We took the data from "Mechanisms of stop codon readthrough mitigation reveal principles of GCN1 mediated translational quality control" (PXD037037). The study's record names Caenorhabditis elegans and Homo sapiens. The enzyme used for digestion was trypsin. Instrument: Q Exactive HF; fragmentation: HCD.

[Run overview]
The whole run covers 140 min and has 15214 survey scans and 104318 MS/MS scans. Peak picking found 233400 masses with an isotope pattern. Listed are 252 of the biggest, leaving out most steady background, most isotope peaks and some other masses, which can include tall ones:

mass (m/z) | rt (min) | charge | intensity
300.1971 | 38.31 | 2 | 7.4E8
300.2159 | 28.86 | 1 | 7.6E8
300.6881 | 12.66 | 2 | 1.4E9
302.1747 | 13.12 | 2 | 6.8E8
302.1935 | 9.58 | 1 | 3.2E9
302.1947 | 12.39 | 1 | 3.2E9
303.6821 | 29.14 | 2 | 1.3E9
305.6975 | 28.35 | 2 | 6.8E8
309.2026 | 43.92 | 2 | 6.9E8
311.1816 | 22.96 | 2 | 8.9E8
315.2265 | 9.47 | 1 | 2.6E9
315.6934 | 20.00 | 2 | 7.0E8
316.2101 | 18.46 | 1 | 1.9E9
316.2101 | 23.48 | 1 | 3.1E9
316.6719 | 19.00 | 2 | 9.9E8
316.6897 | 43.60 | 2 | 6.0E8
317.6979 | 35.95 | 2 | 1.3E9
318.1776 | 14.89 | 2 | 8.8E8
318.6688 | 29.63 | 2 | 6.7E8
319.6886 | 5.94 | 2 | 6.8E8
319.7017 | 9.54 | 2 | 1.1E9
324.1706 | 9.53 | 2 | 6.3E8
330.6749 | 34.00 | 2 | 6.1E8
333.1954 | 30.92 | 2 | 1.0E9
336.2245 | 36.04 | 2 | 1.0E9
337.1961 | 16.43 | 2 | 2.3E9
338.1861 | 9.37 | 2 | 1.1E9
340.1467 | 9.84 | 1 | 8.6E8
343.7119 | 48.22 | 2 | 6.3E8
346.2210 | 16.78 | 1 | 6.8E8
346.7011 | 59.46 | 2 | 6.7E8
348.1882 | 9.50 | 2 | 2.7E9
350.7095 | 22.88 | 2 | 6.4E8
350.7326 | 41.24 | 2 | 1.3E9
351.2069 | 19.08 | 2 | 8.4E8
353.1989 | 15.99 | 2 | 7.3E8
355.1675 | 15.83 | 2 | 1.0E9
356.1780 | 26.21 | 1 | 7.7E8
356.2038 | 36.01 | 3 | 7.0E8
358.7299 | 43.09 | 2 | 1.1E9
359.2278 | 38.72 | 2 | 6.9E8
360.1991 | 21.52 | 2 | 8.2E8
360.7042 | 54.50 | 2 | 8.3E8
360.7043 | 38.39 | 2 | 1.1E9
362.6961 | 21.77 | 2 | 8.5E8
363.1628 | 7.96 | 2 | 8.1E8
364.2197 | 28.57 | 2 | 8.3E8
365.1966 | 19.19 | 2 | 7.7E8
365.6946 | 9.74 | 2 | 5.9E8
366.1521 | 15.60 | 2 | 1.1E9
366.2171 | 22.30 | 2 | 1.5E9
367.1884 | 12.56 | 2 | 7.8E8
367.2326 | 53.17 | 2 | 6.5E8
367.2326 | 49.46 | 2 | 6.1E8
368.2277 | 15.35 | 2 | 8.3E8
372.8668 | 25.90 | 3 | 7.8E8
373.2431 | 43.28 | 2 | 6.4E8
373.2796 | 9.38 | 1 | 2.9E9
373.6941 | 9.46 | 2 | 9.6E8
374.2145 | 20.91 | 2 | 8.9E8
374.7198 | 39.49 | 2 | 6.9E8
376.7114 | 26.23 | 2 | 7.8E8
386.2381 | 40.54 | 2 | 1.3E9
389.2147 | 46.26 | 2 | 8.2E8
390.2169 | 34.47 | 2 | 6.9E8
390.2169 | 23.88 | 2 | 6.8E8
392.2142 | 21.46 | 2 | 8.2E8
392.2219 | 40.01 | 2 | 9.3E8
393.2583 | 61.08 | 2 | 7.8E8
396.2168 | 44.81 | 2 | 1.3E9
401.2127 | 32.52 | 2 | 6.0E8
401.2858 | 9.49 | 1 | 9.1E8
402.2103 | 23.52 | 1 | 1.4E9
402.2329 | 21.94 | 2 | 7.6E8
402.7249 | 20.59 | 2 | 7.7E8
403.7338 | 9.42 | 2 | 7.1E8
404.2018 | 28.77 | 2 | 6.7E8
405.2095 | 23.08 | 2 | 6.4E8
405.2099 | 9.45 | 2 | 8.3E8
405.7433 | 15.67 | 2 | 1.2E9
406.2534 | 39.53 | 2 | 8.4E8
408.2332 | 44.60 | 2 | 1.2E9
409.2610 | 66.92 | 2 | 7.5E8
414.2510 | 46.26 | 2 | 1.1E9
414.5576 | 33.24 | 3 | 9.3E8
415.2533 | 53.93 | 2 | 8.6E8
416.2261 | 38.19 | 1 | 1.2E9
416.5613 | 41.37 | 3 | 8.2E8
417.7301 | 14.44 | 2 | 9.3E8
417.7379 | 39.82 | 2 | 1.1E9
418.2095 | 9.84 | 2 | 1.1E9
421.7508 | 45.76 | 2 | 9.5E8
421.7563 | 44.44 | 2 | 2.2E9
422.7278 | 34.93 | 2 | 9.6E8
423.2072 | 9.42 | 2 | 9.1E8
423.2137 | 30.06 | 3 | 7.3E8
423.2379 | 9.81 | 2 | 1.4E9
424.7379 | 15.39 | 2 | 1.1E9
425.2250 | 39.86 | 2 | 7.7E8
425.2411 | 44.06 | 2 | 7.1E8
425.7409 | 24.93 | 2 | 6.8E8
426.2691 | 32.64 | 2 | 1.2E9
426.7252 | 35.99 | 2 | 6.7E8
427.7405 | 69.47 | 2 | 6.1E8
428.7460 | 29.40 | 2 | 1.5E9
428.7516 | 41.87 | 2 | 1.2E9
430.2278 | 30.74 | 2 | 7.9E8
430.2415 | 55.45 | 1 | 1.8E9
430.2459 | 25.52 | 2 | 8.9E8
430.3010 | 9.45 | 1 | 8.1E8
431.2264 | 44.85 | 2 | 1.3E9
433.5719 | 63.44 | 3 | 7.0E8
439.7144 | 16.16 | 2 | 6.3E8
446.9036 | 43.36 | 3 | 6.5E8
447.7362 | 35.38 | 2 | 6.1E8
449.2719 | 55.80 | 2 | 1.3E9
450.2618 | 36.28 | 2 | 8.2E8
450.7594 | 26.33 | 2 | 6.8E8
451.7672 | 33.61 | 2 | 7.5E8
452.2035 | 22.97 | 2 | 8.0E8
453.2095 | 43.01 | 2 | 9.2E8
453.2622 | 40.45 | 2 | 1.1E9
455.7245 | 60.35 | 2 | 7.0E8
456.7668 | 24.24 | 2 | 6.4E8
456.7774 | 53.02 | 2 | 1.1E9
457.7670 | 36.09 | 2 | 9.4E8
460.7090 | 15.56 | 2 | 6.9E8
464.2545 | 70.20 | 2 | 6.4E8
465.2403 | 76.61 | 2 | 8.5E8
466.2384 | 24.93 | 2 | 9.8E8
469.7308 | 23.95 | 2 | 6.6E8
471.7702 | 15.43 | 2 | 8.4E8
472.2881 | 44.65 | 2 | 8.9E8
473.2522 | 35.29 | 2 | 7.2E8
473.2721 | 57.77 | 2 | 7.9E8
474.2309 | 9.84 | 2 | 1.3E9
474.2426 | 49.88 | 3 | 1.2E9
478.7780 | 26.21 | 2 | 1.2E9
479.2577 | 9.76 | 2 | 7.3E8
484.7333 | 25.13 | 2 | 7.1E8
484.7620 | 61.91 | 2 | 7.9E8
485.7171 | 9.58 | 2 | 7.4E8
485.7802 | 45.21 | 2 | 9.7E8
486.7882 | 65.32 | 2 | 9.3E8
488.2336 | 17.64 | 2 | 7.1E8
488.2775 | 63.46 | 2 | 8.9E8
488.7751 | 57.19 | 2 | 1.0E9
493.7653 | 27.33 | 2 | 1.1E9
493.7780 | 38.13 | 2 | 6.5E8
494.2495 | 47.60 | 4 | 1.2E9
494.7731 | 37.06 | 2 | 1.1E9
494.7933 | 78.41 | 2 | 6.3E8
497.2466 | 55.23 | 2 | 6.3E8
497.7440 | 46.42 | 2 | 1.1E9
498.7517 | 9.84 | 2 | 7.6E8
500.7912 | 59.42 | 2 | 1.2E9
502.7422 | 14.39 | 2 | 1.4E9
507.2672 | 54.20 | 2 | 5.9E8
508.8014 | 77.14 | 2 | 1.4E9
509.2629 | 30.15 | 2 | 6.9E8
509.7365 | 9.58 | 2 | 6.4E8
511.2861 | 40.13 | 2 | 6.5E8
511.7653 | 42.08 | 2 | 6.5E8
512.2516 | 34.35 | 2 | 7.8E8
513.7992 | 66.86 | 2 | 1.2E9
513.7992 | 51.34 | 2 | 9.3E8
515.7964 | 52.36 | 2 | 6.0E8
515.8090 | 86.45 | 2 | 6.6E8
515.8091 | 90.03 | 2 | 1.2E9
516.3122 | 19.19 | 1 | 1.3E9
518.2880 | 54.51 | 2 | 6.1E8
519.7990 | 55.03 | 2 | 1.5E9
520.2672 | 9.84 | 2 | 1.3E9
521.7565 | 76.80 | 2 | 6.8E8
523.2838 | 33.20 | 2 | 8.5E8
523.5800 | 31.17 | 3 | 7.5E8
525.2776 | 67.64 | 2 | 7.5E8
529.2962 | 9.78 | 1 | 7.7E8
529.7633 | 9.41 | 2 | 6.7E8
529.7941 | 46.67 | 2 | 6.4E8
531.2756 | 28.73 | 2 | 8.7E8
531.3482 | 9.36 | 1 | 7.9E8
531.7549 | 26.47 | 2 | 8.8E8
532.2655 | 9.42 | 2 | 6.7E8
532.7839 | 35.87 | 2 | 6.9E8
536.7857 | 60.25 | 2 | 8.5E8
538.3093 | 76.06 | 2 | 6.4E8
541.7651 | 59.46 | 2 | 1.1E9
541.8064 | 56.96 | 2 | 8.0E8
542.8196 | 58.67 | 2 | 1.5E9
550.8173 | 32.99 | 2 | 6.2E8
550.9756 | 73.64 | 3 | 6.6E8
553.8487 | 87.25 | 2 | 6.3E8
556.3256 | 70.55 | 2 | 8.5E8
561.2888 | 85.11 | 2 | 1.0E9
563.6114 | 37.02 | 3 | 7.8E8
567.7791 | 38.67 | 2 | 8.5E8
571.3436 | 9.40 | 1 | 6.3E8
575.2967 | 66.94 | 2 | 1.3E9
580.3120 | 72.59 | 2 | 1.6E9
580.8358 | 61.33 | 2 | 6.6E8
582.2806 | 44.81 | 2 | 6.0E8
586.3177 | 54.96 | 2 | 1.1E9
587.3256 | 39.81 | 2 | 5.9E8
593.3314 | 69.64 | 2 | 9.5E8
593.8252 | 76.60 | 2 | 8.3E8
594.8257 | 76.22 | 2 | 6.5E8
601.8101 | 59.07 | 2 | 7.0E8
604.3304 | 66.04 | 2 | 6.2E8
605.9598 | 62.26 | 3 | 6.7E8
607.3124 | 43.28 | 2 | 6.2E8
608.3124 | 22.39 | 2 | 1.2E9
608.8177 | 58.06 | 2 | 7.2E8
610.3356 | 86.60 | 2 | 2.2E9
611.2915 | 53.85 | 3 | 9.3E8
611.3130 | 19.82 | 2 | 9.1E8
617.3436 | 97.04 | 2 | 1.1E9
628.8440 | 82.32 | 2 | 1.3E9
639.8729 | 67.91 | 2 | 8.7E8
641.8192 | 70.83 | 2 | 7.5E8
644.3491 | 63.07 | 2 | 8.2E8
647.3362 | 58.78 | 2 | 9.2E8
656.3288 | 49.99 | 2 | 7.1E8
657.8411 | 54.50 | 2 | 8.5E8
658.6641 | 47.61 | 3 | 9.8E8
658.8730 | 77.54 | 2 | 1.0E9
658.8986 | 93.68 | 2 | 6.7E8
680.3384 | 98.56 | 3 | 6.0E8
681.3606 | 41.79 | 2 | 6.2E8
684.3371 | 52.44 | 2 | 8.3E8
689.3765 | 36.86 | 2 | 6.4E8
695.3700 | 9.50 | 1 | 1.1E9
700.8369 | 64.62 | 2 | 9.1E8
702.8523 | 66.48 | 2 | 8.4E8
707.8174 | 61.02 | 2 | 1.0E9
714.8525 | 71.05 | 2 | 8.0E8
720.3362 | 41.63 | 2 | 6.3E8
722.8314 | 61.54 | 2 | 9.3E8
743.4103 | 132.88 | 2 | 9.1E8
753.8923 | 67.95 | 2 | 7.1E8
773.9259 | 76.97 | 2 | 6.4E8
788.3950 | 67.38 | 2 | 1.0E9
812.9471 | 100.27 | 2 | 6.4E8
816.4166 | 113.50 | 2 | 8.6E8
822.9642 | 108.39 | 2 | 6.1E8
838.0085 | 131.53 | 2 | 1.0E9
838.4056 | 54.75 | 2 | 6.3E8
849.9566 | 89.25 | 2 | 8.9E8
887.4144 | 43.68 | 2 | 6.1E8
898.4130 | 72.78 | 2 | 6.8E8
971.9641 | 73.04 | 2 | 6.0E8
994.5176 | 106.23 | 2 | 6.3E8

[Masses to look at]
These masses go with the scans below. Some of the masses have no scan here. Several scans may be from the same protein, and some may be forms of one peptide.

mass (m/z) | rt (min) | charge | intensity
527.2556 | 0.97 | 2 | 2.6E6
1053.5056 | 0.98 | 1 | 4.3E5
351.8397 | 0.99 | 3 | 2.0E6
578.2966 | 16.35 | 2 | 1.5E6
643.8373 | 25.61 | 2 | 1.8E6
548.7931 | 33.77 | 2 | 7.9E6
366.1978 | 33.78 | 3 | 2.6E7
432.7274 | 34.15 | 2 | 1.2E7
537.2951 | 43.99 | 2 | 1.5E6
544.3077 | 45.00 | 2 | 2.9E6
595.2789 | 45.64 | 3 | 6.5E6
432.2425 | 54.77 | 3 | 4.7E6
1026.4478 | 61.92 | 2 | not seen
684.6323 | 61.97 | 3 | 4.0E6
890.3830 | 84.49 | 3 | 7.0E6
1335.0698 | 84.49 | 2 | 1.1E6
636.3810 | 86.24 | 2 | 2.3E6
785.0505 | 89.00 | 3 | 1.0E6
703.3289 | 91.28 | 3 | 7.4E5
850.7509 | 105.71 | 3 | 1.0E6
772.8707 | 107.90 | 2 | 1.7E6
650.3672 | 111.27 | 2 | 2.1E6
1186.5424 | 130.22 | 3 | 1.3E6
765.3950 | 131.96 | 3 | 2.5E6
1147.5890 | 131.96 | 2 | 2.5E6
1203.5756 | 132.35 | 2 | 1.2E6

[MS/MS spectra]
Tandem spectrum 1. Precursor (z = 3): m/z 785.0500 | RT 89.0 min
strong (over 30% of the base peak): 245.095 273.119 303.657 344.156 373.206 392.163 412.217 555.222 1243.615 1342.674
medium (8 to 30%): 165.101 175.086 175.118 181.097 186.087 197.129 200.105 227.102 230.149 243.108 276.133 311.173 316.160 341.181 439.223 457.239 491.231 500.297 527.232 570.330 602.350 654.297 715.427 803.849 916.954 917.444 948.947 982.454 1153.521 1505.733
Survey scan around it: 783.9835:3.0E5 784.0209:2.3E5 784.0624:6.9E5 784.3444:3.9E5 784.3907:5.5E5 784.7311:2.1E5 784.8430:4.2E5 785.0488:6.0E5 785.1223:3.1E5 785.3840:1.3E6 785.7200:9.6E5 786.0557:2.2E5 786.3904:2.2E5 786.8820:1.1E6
Hits:
- TGNALPM(+15.99)FYVYDSYITKPEK - 90%
Identified fragments: 243.108 = int GNA; 273.119 = b3; 316.160 = a4; 344.156 = b4; 373.206 = y3; 392.163 = int PM(+15.99)F; 439.223 = b5-H2O; 457.239 = b5; 555.222 = int PM(+15.99)FY; 602.350 = y5; 654.297 = int PM(+15.99)FYV; 715.427 = y6; 916.954 = y15-CH4SO 2+; 948.947 = y15 2+; 982.454 = b17-NH3 2+; 1243.615 = y10; 1342.674 = y11; 1505.733 = y12

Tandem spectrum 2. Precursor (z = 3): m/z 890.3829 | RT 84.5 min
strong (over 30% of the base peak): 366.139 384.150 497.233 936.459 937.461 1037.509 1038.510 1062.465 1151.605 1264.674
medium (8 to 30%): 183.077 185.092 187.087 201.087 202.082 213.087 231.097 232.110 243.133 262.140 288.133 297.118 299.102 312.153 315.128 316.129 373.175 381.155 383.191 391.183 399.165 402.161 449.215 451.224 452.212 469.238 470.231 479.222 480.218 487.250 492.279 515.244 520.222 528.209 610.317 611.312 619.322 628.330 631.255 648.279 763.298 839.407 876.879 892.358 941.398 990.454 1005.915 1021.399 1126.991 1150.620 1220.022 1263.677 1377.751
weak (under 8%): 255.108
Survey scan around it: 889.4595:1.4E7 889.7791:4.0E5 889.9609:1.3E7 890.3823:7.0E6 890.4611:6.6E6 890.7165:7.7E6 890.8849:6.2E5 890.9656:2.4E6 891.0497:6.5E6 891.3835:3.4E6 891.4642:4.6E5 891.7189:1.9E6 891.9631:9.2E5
Hits:
- ETWELEEFREGIEEEDQEEDK - 99%
Identified fragments: 187.087 = y3-H2O 2+; 213.087 = b2-H2O; 231.097 = b2; 262.140 = y2; 316.129 = y5-NH3 2+; 373.175 = y3-H2O; 391.183 = y3; 399.165 = b3-H2O; 520.222 = y4; 528.209 = b4-H2O; 631.255 = y5-NH3; 648.279 = y5; 763.298 = y6; 876.879 = y14 2+; 892.358 = y7; 941.398 = y15 2+; 1005.915 = y16 2+; 1021.399 = y8; 1062.465 = y17 2+; 1126.991 = y18 2+; 1220.022 = y19 2+

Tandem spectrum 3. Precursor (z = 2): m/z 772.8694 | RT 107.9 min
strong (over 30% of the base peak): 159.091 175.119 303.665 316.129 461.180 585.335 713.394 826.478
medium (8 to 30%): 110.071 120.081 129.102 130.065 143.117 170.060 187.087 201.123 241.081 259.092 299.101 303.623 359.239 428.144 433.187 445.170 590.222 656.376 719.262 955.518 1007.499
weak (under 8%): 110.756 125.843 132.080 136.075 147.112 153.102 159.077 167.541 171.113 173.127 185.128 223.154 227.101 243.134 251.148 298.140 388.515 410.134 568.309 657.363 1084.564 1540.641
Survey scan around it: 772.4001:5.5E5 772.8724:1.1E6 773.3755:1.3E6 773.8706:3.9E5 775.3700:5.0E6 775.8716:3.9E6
Hits:
- (-17.03)-QYWEELGAPEALR - 99%
Identified fragments: 136.075 = imm Y; 143.117 = int LG-CO; 159.091 = imm W; 171.113 = int LG; 175.119 = y1; 185.128 = int AL; 227.101 = int PE; 241.081 = int EE-H2O; 243.134 = int EL; 259.092 = int EE; 298.140 = int APE; 316.129 = int WE; 359.239 = y3; 433.187 = a3; 445.170 = int WEE; 461.180 = b3; 568.309 = y5-NH3; 585.335 = y5; 590.222 = b4; 656.376 = y6; 713.394 = y7; 719.262 = b5; 826.478 = y8; 955.518 = y9; 1084.564 = y10

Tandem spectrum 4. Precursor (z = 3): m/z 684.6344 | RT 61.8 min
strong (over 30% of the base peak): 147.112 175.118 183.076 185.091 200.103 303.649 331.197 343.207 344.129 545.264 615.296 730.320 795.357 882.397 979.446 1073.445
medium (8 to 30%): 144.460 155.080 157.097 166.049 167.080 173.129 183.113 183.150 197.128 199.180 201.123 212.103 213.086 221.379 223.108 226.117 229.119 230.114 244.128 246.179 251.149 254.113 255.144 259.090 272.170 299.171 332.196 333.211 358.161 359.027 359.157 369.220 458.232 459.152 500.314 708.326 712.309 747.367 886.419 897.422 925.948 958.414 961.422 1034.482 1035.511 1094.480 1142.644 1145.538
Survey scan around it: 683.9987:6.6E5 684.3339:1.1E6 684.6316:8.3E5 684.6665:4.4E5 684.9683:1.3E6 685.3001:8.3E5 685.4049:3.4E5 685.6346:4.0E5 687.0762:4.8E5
Hits:
- KDEELDPMDPSSYSDAPR - 99%
Identified fragments: 157.097 = int PS-CO; 167.080 = int PS-H2O; 175.118 = y1; 185.091 = int PS; 201.123 = int LD-CO; 213.086 = int DP; 226.117 = b2-H2O; 229.119 = int LD; 244.128 = b2; 255.144 = y2-NH3; 259.090 = int EE; 272.170 = y2; 343.207 = y3; 344.129 = int DPM; 358.161 = int ELD; 458.232 = y4; 459.152 = int DPMD; 545.264 = y5; 615.296 = b5; 708.326 = y6; 712.309 = b6-H2O; 730.320 = b6; 795.357 = y7; 882.397 = y8; 958.414 = b8; 961.422 = y9-H2O; 979.446 = y9; 1073.445 = b9; 1094.480 = y10

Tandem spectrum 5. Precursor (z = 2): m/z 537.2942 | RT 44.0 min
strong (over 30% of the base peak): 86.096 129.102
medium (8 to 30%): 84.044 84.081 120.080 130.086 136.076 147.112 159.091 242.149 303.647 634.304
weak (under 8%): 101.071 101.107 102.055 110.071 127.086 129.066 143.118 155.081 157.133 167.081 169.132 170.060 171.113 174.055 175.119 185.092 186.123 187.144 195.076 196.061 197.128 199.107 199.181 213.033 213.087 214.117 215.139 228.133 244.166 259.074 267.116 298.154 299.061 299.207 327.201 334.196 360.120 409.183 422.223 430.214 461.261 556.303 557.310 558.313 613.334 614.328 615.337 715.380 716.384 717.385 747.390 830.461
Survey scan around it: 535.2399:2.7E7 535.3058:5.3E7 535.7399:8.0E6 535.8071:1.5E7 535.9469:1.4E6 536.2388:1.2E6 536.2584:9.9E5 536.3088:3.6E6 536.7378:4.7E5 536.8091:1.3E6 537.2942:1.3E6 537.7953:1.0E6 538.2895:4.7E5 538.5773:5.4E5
Hits:
- LGGVLPDSTSK - 99%
Identified fragments: 84.081 = imm K-NH3; 86.096 = imm L/I; 101.107 = imm K; 129.102 = y1-H2O; 130.086 = y1-NH3; 143.118 = a2; 147.112 = y1; 171.113 = b2; 214.117 = int GGV; 228.133 = b3; 299.207 = a4; 327.201 = b4; 422.223 = y4; 634.304 = y6; 747.390 = y7

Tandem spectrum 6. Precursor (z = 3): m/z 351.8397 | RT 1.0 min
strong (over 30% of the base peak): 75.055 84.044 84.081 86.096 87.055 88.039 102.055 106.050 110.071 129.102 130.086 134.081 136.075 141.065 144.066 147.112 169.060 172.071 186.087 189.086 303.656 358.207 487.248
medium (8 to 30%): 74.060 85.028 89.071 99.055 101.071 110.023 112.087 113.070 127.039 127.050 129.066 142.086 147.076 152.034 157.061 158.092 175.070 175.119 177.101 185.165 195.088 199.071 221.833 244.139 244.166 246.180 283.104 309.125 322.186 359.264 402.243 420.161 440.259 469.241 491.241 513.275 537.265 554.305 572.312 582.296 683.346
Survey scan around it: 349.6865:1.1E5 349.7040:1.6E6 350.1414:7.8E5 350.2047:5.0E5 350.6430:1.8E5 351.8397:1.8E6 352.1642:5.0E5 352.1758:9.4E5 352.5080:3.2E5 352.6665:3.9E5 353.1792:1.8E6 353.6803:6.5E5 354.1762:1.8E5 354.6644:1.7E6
Hits:
- ANGQENGHVK - 99%
Identified fragments: 74.060 = y1 2+; 84.044 = imm E-H2O; 84.081 = imm K-NH3; 87.055 = imm N; 101.071 = imm Q; 102.055 = imm E; 110.071 = imm H; 129.102 = y1-H2O; 130.086 = y1-NH3; 147.112 = y1; 158.092 = a2; 169.060 = b2-NH3; 186.087 = b2; 246.180 = y2; 440.259 = y4; 554.305 = y5; 683.346 = y6

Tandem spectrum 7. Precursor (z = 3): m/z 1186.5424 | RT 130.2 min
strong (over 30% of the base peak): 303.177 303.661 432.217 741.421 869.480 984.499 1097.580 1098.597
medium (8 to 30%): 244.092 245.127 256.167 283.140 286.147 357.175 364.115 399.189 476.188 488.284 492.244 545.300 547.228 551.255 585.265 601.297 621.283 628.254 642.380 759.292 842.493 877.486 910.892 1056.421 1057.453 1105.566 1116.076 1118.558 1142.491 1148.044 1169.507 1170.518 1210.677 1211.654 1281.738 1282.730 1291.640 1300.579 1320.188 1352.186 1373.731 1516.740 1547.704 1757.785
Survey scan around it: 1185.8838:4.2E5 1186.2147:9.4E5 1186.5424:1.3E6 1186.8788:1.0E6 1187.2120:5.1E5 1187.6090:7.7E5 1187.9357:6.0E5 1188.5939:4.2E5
Hits:
- MPGQTEDPAELMLEN(+0.98)YDTM(+15.99)YLLDQPVLEQR with an M+1 precursor - 65%
- MPGQTEDPAELMLENYDTM(+15.99)YLLDQPVLEQR with an M+2 precursor - 15%
- MPGQTEDPAELM(+15.99)LENYDTMYLLDQPVLEQR with an M+2 precursor - 5%
Identified fragments for the leading candidate: 244.092 = int DQ; 283.140 = int PGQ; 286.147 = y2-NH3; 303.177 = y2; 357.175 = int LDQ; 364.115 = int DTM(+15.99); 432.217 = y3; 545.300 = y4; 628.254 = int PGQTED; 741.421 = y6; 759.292 = b7; 869.480 = y7; 984.499 = y8; 1056.421 = b10; 1097.580 = y9; 1169.507 = b11; 1170.518 = b11 isotope; 1210.677 = y10; 1373.731 = y11

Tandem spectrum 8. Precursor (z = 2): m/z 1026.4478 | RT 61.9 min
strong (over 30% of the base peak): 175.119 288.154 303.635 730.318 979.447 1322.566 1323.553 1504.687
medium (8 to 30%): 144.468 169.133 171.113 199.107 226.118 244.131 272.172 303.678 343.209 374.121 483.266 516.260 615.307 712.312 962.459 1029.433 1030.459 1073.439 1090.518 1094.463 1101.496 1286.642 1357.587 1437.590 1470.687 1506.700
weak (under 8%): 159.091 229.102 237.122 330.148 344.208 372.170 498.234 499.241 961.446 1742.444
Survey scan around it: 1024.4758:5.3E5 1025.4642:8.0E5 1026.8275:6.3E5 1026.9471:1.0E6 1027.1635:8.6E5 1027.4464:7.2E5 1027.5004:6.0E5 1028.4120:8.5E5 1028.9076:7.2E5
The same neutral mass as scan 4, in a different charge state and at about the same time. The peaks in common include that scan's b5, b6, b9, y1, y2, y3, y9 and y10.
Hits:
- KDEELDPMDPSSYSDAPR - 90%
Identified fragments: 175.119 = y1; 226.118 = b2-H2O; 229.102 = int PM; 244.131 = b2; 272.172 = y2; 343.209 = y3; 374.121 = int DEE; 615.307 = b5; 712.312 = b6-H2O; 730.318 = b6; 961.446 = y9-H2O; 979.447 = y9; 1073.439 = b9; 1094.463 = y10; 1322.566 = y12; 1437.590 = y13

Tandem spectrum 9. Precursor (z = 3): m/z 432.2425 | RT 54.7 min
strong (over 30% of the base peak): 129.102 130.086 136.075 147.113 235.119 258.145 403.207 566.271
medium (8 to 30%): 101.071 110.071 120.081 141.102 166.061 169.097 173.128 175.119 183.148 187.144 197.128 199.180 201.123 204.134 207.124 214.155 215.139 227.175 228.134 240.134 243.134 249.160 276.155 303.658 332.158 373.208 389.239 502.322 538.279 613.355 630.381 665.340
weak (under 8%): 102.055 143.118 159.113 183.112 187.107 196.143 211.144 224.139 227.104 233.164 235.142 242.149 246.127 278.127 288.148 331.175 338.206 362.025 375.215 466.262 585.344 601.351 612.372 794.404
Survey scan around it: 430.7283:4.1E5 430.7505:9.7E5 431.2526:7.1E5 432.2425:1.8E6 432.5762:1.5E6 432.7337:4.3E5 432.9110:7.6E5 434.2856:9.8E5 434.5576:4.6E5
Hits:
- PHPAYVQLLEK - 99%
Identified fragments: 101.071 = imm Q; 102.055 = imm E; 110.071 = imm H; 129.102 = y1-H2O; 130.086 = y1-NH3; 136.075 = imm Y; 141.102 = int PA-CO; 147.113 = y1; 169.097 = int PA; 199.180 = int LL-CO; 207.124 = a2; 214.155 = int QL-CO; 215.139 = int LE-CO; 227.175 = int LL; 228.134 = int VQ; 235.119 = b2; 242.149 = int QL; 243.134 = int LE; 258.145 = y2-H2O; 276.155 = y2; 332.158 = int PAY; 375.215 = a4; 389.239 = y3; 403.207 = b4; 502.322 = y4; 538.279 = a5; 566.271 = b5; 612.372 = y5-H2O; 613.355 = y5-NH3; 630.381 = y5; 665.340 = b6

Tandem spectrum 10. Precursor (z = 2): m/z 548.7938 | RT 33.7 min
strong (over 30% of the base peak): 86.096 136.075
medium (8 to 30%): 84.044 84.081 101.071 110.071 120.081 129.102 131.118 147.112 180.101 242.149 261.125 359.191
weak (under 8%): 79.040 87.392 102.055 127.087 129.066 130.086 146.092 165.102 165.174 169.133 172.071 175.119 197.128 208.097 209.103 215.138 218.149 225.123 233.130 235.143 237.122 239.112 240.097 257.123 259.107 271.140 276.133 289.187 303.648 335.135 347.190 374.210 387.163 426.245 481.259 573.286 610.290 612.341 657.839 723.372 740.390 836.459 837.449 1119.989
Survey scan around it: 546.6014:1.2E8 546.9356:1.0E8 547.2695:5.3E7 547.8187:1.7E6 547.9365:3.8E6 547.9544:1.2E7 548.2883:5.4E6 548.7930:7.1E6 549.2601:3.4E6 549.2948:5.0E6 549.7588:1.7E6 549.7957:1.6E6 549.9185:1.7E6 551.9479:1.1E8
Hits:
- IM(+15.99)LLNHPDK - 99%
Identified fragments: 84.081 = imm K-NH3; 86.096 = imm L/I; 110.071 = imm H; 129.102 = y1-H2O; 130.086 = y1-NH3; 147.112 = y1; 197.128 = b2-CH4SO; 233.130 = a2; 261.125 = b2; 359.191 = y3; 374.210 = b3; 610.290 = y5; 723.372 = y6; 836.459 = y7

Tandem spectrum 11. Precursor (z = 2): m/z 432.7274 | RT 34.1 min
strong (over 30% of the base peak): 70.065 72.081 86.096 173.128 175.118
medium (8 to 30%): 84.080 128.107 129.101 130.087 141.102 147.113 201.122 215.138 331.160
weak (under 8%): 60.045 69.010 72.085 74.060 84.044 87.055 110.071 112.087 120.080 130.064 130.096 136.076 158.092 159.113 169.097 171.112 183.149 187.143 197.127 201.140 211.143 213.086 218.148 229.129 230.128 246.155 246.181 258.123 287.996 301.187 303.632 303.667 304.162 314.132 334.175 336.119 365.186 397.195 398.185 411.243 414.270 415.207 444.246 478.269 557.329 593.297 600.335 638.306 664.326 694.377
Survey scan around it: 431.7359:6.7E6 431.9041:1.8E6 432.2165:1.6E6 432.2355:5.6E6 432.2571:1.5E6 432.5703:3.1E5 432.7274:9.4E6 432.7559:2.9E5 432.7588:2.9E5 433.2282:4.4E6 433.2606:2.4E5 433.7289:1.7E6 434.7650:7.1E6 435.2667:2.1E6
Hits:
- ISADM(+15.99)LAK - 99%
Identified fragments: 60.045 = imm S; 84.080 = imm K-NH3; 86.096 = imm L/I; 129.101 = y1-H2O; 130.087 = y1-NH3; 147.113 = y1; 173.128 = a2; 201.122 = b2; 218.148 = y2; 414.270 = y4-CH4SO; 478.269 = y4; 593.297 = y5; 600.335 = y6-CH4SO; 664.326 = y6

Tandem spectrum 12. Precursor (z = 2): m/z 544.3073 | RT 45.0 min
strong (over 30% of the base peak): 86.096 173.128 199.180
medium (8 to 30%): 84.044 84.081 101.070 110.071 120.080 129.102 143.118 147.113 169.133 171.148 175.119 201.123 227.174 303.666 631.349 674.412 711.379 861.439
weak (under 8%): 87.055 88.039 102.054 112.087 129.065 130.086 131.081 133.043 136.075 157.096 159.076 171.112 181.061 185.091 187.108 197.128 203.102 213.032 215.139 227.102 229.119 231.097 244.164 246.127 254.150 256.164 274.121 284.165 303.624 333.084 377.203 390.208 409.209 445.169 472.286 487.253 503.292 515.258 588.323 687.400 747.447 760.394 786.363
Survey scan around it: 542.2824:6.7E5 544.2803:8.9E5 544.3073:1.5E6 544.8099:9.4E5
Hits:
- LLTEQLSQR - 99%
Identified fragments: 84.044 = imm E-H2O; 86.096 = imm L/I; 101.070 = imm Q; 102.054 = imm E; 112.087 = imm R-NH3; 175.119 = y1; 199.180 = a2; 227.174 = b2; 390.208 = y3; 503.292 = y4; 631.349 = y5; 760.394 = y6; 861.439 = y7

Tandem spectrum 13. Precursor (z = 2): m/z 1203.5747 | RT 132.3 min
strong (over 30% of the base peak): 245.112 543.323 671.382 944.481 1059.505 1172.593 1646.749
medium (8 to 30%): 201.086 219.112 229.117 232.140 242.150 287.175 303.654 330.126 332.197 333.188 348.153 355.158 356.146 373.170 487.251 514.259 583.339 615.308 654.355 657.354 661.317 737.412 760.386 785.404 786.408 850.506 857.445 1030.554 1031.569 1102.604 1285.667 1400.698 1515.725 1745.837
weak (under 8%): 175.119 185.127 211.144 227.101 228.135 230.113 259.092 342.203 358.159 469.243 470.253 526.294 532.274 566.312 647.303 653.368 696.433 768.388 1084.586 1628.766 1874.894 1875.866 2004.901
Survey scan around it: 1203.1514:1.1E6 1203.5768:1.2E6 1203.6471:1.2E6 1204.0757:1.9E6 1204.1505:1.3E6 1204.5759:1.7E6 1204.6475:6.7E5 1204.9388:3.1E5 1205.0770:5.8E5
Hits:
- LAFAEEVMDDILDSADQPLTGR - 99%
Identified fragments: 175.119 = y1; 185.127 = b2; 201.086 = int AE; 211.144 = int PL; 219.112 = int AF; 229.117 = int EV; 232.140 = y2; 259.092 = int EE; 332.197 = b3; 333.188 = y3; 342.203 = int DIL; 348.153 = int FAE; 358.159 = int EEV; 514.259 = b5-H2O; 526.294 = y5-NH3; 532.274 = b5; 543.323 = y5; 653.368 = y6-H2O; 654.355 = y6-NH3; 661.317 = b6; 671.382 = y6; 760.386 = b7; 786.408 = y7; 857.445 = y8; 944.481 = y9; 1059.505 = y10; 1172.593 = y11; 1285.667 = y12; 1400.698 = y13; 1515.725 = y14; 1628.766 = y15-H2O; 1745.837 = y16

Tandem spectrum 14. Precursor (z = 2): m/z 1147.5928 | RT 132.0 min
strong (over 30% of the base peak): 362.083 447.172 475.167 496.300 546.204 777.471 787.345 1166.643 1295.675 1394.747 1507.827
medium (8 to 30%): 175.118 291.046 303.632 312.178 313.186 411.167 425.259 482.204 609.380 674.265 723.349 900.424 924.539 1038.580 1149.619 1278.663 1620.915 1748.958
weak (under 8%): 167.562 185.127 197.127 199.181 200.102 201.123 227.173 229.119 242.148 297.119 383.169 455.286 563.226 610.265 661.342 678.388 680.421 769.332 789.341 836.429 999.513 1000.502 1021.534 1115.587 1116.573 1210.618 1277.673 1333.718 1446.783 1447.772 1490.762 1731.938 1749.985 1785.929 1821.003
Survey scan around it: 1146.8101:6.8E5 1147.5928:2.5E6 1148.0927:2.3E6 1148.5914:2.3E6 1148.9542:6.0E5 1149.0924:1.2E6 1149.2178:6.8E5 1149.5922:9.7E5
Hits:
- C(+39.99)M(+15.99)ALAQLLVEQNFPAIAIHR - 90%
Identified fragments: 175.118 = y1; 185.127 = int AL; 199.181 = int LL-CO; 200.102 = int AQ; 201.123 = int VE-CO; 227.173 = int LL; 229.119 = int VE; 242.148 = int QL; 291.046 = b2; 312.178 = y2; 313.186 = int LAQ; 362.083 = b3; 411.167 = b4-CH4SO; 425.259 = y3; 447.172 = a4; 455.286 = int LLVE; 475.167 = b4; 482.204 = b5-CH4SO; 496.300 = y4; 546.204 = b5; 609.380 = y5; 610.265 = b6-CH4SO; 674.265 = b6; 680.421 = y6; 723.349 = b7-CH4SO; 769.332 = b7-H2O; 777.471 = y7; 787.345 = b7; 836.429 = b8-CH4SO; 900.424 = b8; 924.539 = y8; 1038.580 = y9; 1115.587 = prec-CH4SO 2+; 1149.619 = y10-NH3; 1166.643 = y10; 1277.673 = y11-H2O; 1278.663 = y11-NH3; 1295.675 = y11; 1394.747 = y12; 1507.827 = y13; 1620.915 = y14; 1731.938 = y15-NH3; 1748.958 = y15

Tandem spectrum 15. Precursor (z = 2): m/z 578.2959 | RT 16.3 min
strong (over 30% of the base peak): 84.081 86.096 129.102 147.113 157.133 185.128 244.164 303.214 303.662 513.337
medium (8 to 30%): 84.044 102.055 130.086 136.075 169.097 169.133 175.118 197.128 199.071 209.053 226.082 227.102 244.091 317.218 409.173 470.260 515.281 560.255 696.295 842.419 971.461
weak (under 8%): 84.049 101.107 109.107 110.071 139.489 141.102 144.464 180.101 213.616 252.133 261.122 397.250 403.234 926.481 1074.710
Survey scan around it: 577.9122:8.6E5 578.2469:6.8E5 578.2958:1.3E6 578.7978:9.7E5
Hits:
- ALEDEKPEPK - 99%
Identified fragments: 84.044 = imm E-H2O; 84.081 = imm K-NH3; 86.096 = imm L/I; 101.107 = imm K; 102.055 = imm E; 129.102 = y1-H2O; 130.086 = y1-NH3; 147.113 = y1; 157.133 = a2; 185.128 = b2; 244.164 = y2; 470.260 = y4; 842.419 = y7; 971.461 = y8

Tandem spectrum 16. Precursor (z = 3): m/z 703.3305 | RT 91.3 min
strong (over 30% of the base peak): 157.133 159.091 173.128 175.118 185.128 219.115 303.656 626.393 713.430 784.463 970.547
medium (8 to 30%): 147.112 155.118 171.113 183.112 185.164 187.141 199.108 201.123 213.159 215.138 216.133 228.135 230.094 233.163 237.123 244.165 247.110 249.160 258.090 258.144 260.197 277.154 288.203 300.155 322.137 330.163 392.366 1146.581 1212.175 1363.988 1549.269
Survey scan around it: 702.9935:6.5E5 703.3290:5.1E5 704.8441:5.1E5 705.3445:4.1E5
Hits:
- M(+15.99)VESC(+57.02)LGSPC(+57.02)WASPQLLR with an M+1 precursor - 90%
Identified fragments: 159.091 = imm W; 175.118 = y1; 183.112 = b2-CH4SO; 219.115 = a2; 247.110 = b2; 258.144 = int LGS; 288.203 = y2; 626.393 = y5; 713.430 = y6; 784.463 = y7; 970.547 = y8

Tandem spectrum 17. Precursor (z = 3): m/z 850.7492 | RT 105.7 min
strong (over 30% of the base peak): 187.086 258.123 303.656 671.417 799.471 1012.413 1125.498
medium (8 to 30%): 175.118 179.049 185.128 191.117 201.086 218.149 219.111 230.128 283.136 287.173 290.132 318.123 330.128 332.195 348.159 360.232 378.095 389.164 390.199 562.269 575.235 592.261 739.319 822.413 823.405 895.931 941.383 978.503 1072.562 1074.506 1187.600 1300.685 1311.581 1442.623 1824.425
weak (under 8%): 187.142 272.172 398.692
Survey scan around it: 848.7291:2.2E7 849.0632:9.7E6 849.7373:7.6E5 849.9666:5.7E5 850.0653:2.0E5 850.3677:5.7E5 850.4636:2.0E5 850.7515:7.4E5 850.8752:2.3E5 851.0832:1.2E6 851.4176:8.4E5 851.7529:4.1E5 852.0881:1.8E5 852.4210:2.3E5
Hits:
- LAFAEEVM(+15.99)DDILDSADQPLTGRK - 99%
Identified fragments: 185.128 = b2; 330.128 = int AEE; 332.195 = b3; 360.232 = y3; 378.095 = int M(+15.99)DD; 671.417 = y6; 799.471 = y7; 822.413 = y15 2+; 895.931 = y16 2+; 1072.562 = y10; 1074.506 = y19 2+; 1187.600 = y11; 1300.685 = y12

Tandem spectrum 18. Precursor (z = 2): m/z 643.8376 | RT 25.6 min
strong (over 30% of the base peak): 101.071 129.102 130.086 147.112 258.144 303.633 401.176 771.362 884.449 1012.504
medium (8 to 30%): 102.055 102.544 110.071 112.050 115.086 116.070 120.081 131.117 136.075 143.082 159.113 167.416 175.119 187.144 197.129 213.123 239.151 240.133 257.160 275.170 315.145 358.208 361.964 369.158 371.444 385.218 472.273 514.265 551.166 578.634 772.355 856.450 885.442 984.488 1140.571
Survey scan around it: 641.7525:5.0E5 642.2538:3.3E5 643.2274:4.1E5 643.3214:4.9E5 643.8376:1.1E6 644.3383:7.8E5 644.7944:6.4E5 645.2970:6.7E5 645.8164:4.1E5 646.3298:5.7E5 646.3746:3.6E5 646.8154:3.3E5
Hits:
- REDLEQLQQK - 99%
Identified fragments: 101.071 = imm Q; 102.055 = imm E; 129.102 = y1-H2O; 130.086 = y1-NH3; 147.112 = y1; 257.160 = y2-H2O; 258.144 = y2-NH3; 275.170 = y2; 385.218 = y3-H2O; 401.176 = b3; 514.265 = b4; 771.362 = b6; 856.450 = a7; 884.449 = b7; 984.488 = y8-NH3; 1012.504 = b8; 1140.571 = b9

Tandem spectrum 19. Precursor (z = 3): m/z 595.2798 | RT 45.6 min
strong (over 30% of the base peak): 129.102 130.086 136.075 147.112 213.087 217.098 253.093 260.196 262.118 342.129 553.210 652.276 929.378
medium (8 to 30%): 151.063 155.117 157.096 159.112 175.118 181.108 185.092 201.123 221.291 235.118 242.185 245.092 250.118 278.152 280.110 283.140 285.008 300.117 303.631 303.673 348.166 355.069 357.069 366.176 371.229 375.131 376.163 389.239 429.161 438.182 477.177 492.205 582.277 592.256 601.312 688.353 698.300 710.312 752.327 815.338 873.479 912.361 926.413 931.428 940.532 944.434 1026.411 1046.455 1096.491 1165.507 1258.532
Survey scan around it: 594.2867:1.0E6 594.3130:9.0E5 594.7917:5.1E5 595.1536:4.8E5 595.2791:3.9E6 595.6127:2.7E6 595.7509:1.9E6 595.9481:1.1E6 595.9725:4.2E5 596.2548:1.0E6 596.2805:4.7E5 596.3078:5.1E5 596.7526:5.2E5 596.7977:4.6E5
Hits:
- HDLDRDC(+57.02)ALSPDELK - 99%
Identified fragments: 129.102 = y1-H2O; 130.086 = y1-NH3; 147.112 = y1; 242.185 = y2-H2O; 253.093 = b2; 260.196 = y2; 300.117 = int SPD; 342.129 = int PDE; 348.166 = b3-H2O; 366.176 = b3; 371.229 = y3-H2O; 389.239 = y3; 429.161 = int SPDE; 492.205 = b8 2+; 592.256 = b10 2+; 601.312 = y5; 688.353 = y6; 698.300 = b12 2+; 752.327 = b6; 912.361 = b7; 1096.491 = b9; 1165.507 = b10-H2O

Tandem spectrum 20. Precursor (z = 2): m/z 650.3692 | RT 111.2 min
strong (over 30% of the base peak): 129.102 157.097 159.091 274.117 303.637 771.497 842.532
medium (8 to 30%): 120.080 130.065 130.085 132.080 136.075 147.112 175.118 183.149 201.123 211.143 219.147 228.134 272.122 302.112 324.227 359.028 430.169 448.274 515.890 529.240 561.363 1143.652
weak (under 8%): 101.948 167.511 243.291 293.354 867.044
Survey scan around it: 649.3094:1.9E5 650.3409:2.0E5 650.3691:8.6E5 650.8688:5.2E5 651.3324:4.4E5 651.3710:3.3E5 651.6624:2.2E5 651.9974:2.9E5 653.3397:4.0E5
Hits:
- GVDWAPLLSTLK - 99%
Identified fragments: 129.102 = a2; 130.085 = y1-NH3; 147.112 = y1; 157.097 = b2; 159.091 = imm W; 183.149 = int PL-CO; 201.123 = int LS; 211.143 = int PL; 272.122 = b3; 274.117 = int DW-CO; 302.112 = int DW; 324.227 = int PLL; 448.274 = y4; 529.240 = b5; 561.363 = y5; 771.497 = y7; 842.532 = y8; 1143.652 = y10

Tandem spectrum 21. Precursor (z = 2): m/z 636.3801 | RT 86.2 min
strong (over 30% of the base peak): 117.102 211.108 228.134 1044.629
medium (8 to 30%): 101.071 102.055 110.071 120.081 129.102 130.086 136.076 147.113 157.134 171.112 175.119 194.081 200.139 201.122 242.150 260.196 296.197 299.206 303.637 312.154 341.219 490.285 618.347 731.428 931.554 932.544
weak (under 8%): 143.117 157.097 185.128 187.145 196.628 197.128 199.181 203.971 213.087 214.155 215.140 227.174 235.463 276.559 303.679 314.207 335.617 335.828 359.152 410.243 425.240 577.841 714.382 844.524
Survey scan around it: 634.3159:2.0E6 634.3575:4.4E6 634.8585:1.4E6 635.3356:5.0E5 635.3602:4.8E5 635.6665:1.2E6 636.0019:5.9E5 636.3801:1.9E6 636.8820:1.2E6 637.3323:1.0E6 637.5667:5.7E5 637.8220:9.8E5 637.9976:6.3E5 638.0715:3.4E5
Hits:
- VQLSLLQTELK - 99%
Identified fragments: 101.071 = imm Q; 102.055 = imm E; 129.102 = y1-H2O; 130.086 = y1-NH3; 147.113 = y1; 199.181 = int LL-CO; 200.139 = a2; 201.122 = int LS; 211.108 = b2-NH3; 214.155 = int QL-CO; 227.174 = int LL; 228.134 = b2; 242.150 = int QL; 260.196 = y2; 296.197 = int LSL-H2O; 314.207 = int LSL; 341.219 = b3; 410.243 = b4-H2O; 490.285 = y4; 577.841 = y10-H2O 2+; 618.347 = y5; 731.428 = y6; 844.524 = y7; 931.554 = y8; 1044.629 = y9

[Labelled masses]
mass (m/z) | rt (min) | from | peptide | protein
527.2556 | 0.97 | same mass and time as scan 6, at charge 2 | ANGQENGHVK | MARCKS (or a close relative)
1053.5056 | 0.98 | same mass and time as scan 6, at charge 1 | ANGQENGHVK | MARCKS (or a close relative)
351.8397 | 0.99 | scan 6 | ANGQENGHVK | MARCKS (or a close relative)
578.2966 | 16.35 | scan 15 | ALEDEKPEPK | CEP78
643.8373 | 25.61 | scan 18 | REDLEQLQQK | PCNT
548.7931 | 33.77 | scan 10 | IM(+15.99)LLNHPDK | DNAJC19
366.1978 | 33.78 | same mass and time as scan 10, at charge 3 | IM(+15.99)LLNHPDK | DNAJC19
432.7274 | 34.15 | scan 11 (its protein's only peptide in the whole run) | ISADM(+15.99)LAK | sams-4 (rests on one peptide)
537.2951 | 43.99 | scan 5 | LGGVLPDSTSK | PCNT
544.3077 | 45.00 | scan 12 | LLTEQLSQR | PCNT
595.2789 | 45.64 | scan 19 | HDLDRDC(+57.02)ALSPDELK | RHOT1
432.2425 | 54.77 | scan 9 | PHPAYVQLLEK | POLRMT
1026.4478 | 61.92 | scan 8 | KDEELDPMDPSSYSDAPR | PQBP1
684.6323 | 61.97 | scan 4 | KDEELDPMDPSSYSDAPR | PQBP1
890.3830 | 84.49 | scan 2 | ETWELEEFREGIEEEDQEEDK | LAS1L
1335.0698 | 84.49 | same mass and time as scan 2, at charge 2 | ETWELEEFREGIEEEDQEEDK | LAS1L
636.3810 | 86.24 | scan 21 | VQLSLLQTELK | PCNT
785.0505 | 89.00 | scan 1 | TGNALPM(+15.99)FYVYDSYITKPEK | MANEA
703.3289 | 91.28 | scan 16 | M(+15.99)VESC(+57.02)LGSPC(+57.02)WASPQLLR with an M+1 precursor | LAS1L
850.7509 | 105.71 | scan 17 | LAFAEEVM(+15.99)DDILDSADQPLTGRK | POLRMT
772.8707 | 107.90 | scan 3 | (-17.03)-QYWEELGAPEALR | POLRMT
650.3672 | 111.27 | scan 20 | GVDWAPLLSTLK | CEP78
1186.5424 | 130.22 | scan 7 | MPGQTEDPAELMLEN(+0.98)YDTM(+15.99)YLLDQPVLEQR with an M+1 precursor (modification uncertain) | LAS1L
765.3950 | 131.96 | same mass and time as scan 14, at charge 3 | C(+39.99)M(+15.99)ALAQLLVEQNFPAIAIHR | DDX39A
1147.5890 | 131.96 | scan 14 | C(+39.99)M(+15.99)ALAQLLVEQNFPAIAIHR | DDX39A
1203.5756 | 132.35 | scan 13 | LAFAEEVMDDILDSADQPLTGR | POLRMT

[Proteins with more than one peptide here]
- Scans 2, 7 and 16: 3 peptides of Ribosomal biogenesis protein LAS1L (LAS1L, Q9Y4W2, Homo sapiens). These scans cover residues 195-215, 465-482 and 655-684 of its 734 residues.
- Scans 3, 9, 13 and 17: 4 peptides of DNA-directed RNA polymerase, mitochondrial (POLRMT, O00411, Homo sapiens). These scans cover residues 551-563, 623-633 and 861-883 of its 1230 residues.
- Scans 5, 12, 18 and 21: 4 peptides of Pericentrin (PCNT, O95613, Homo sapiens). These scans cover residues 98-107, 679-689, 2766-2774 and 3317-3327 of its 3336 residues.
- Scans 15 and 20: 2 peptides of Centrosomal protein of 78 kDa (CEP78, Q5JTW2, Homo sapiens). These scans cover residues 52-63 and 579-588 of its 689 residues.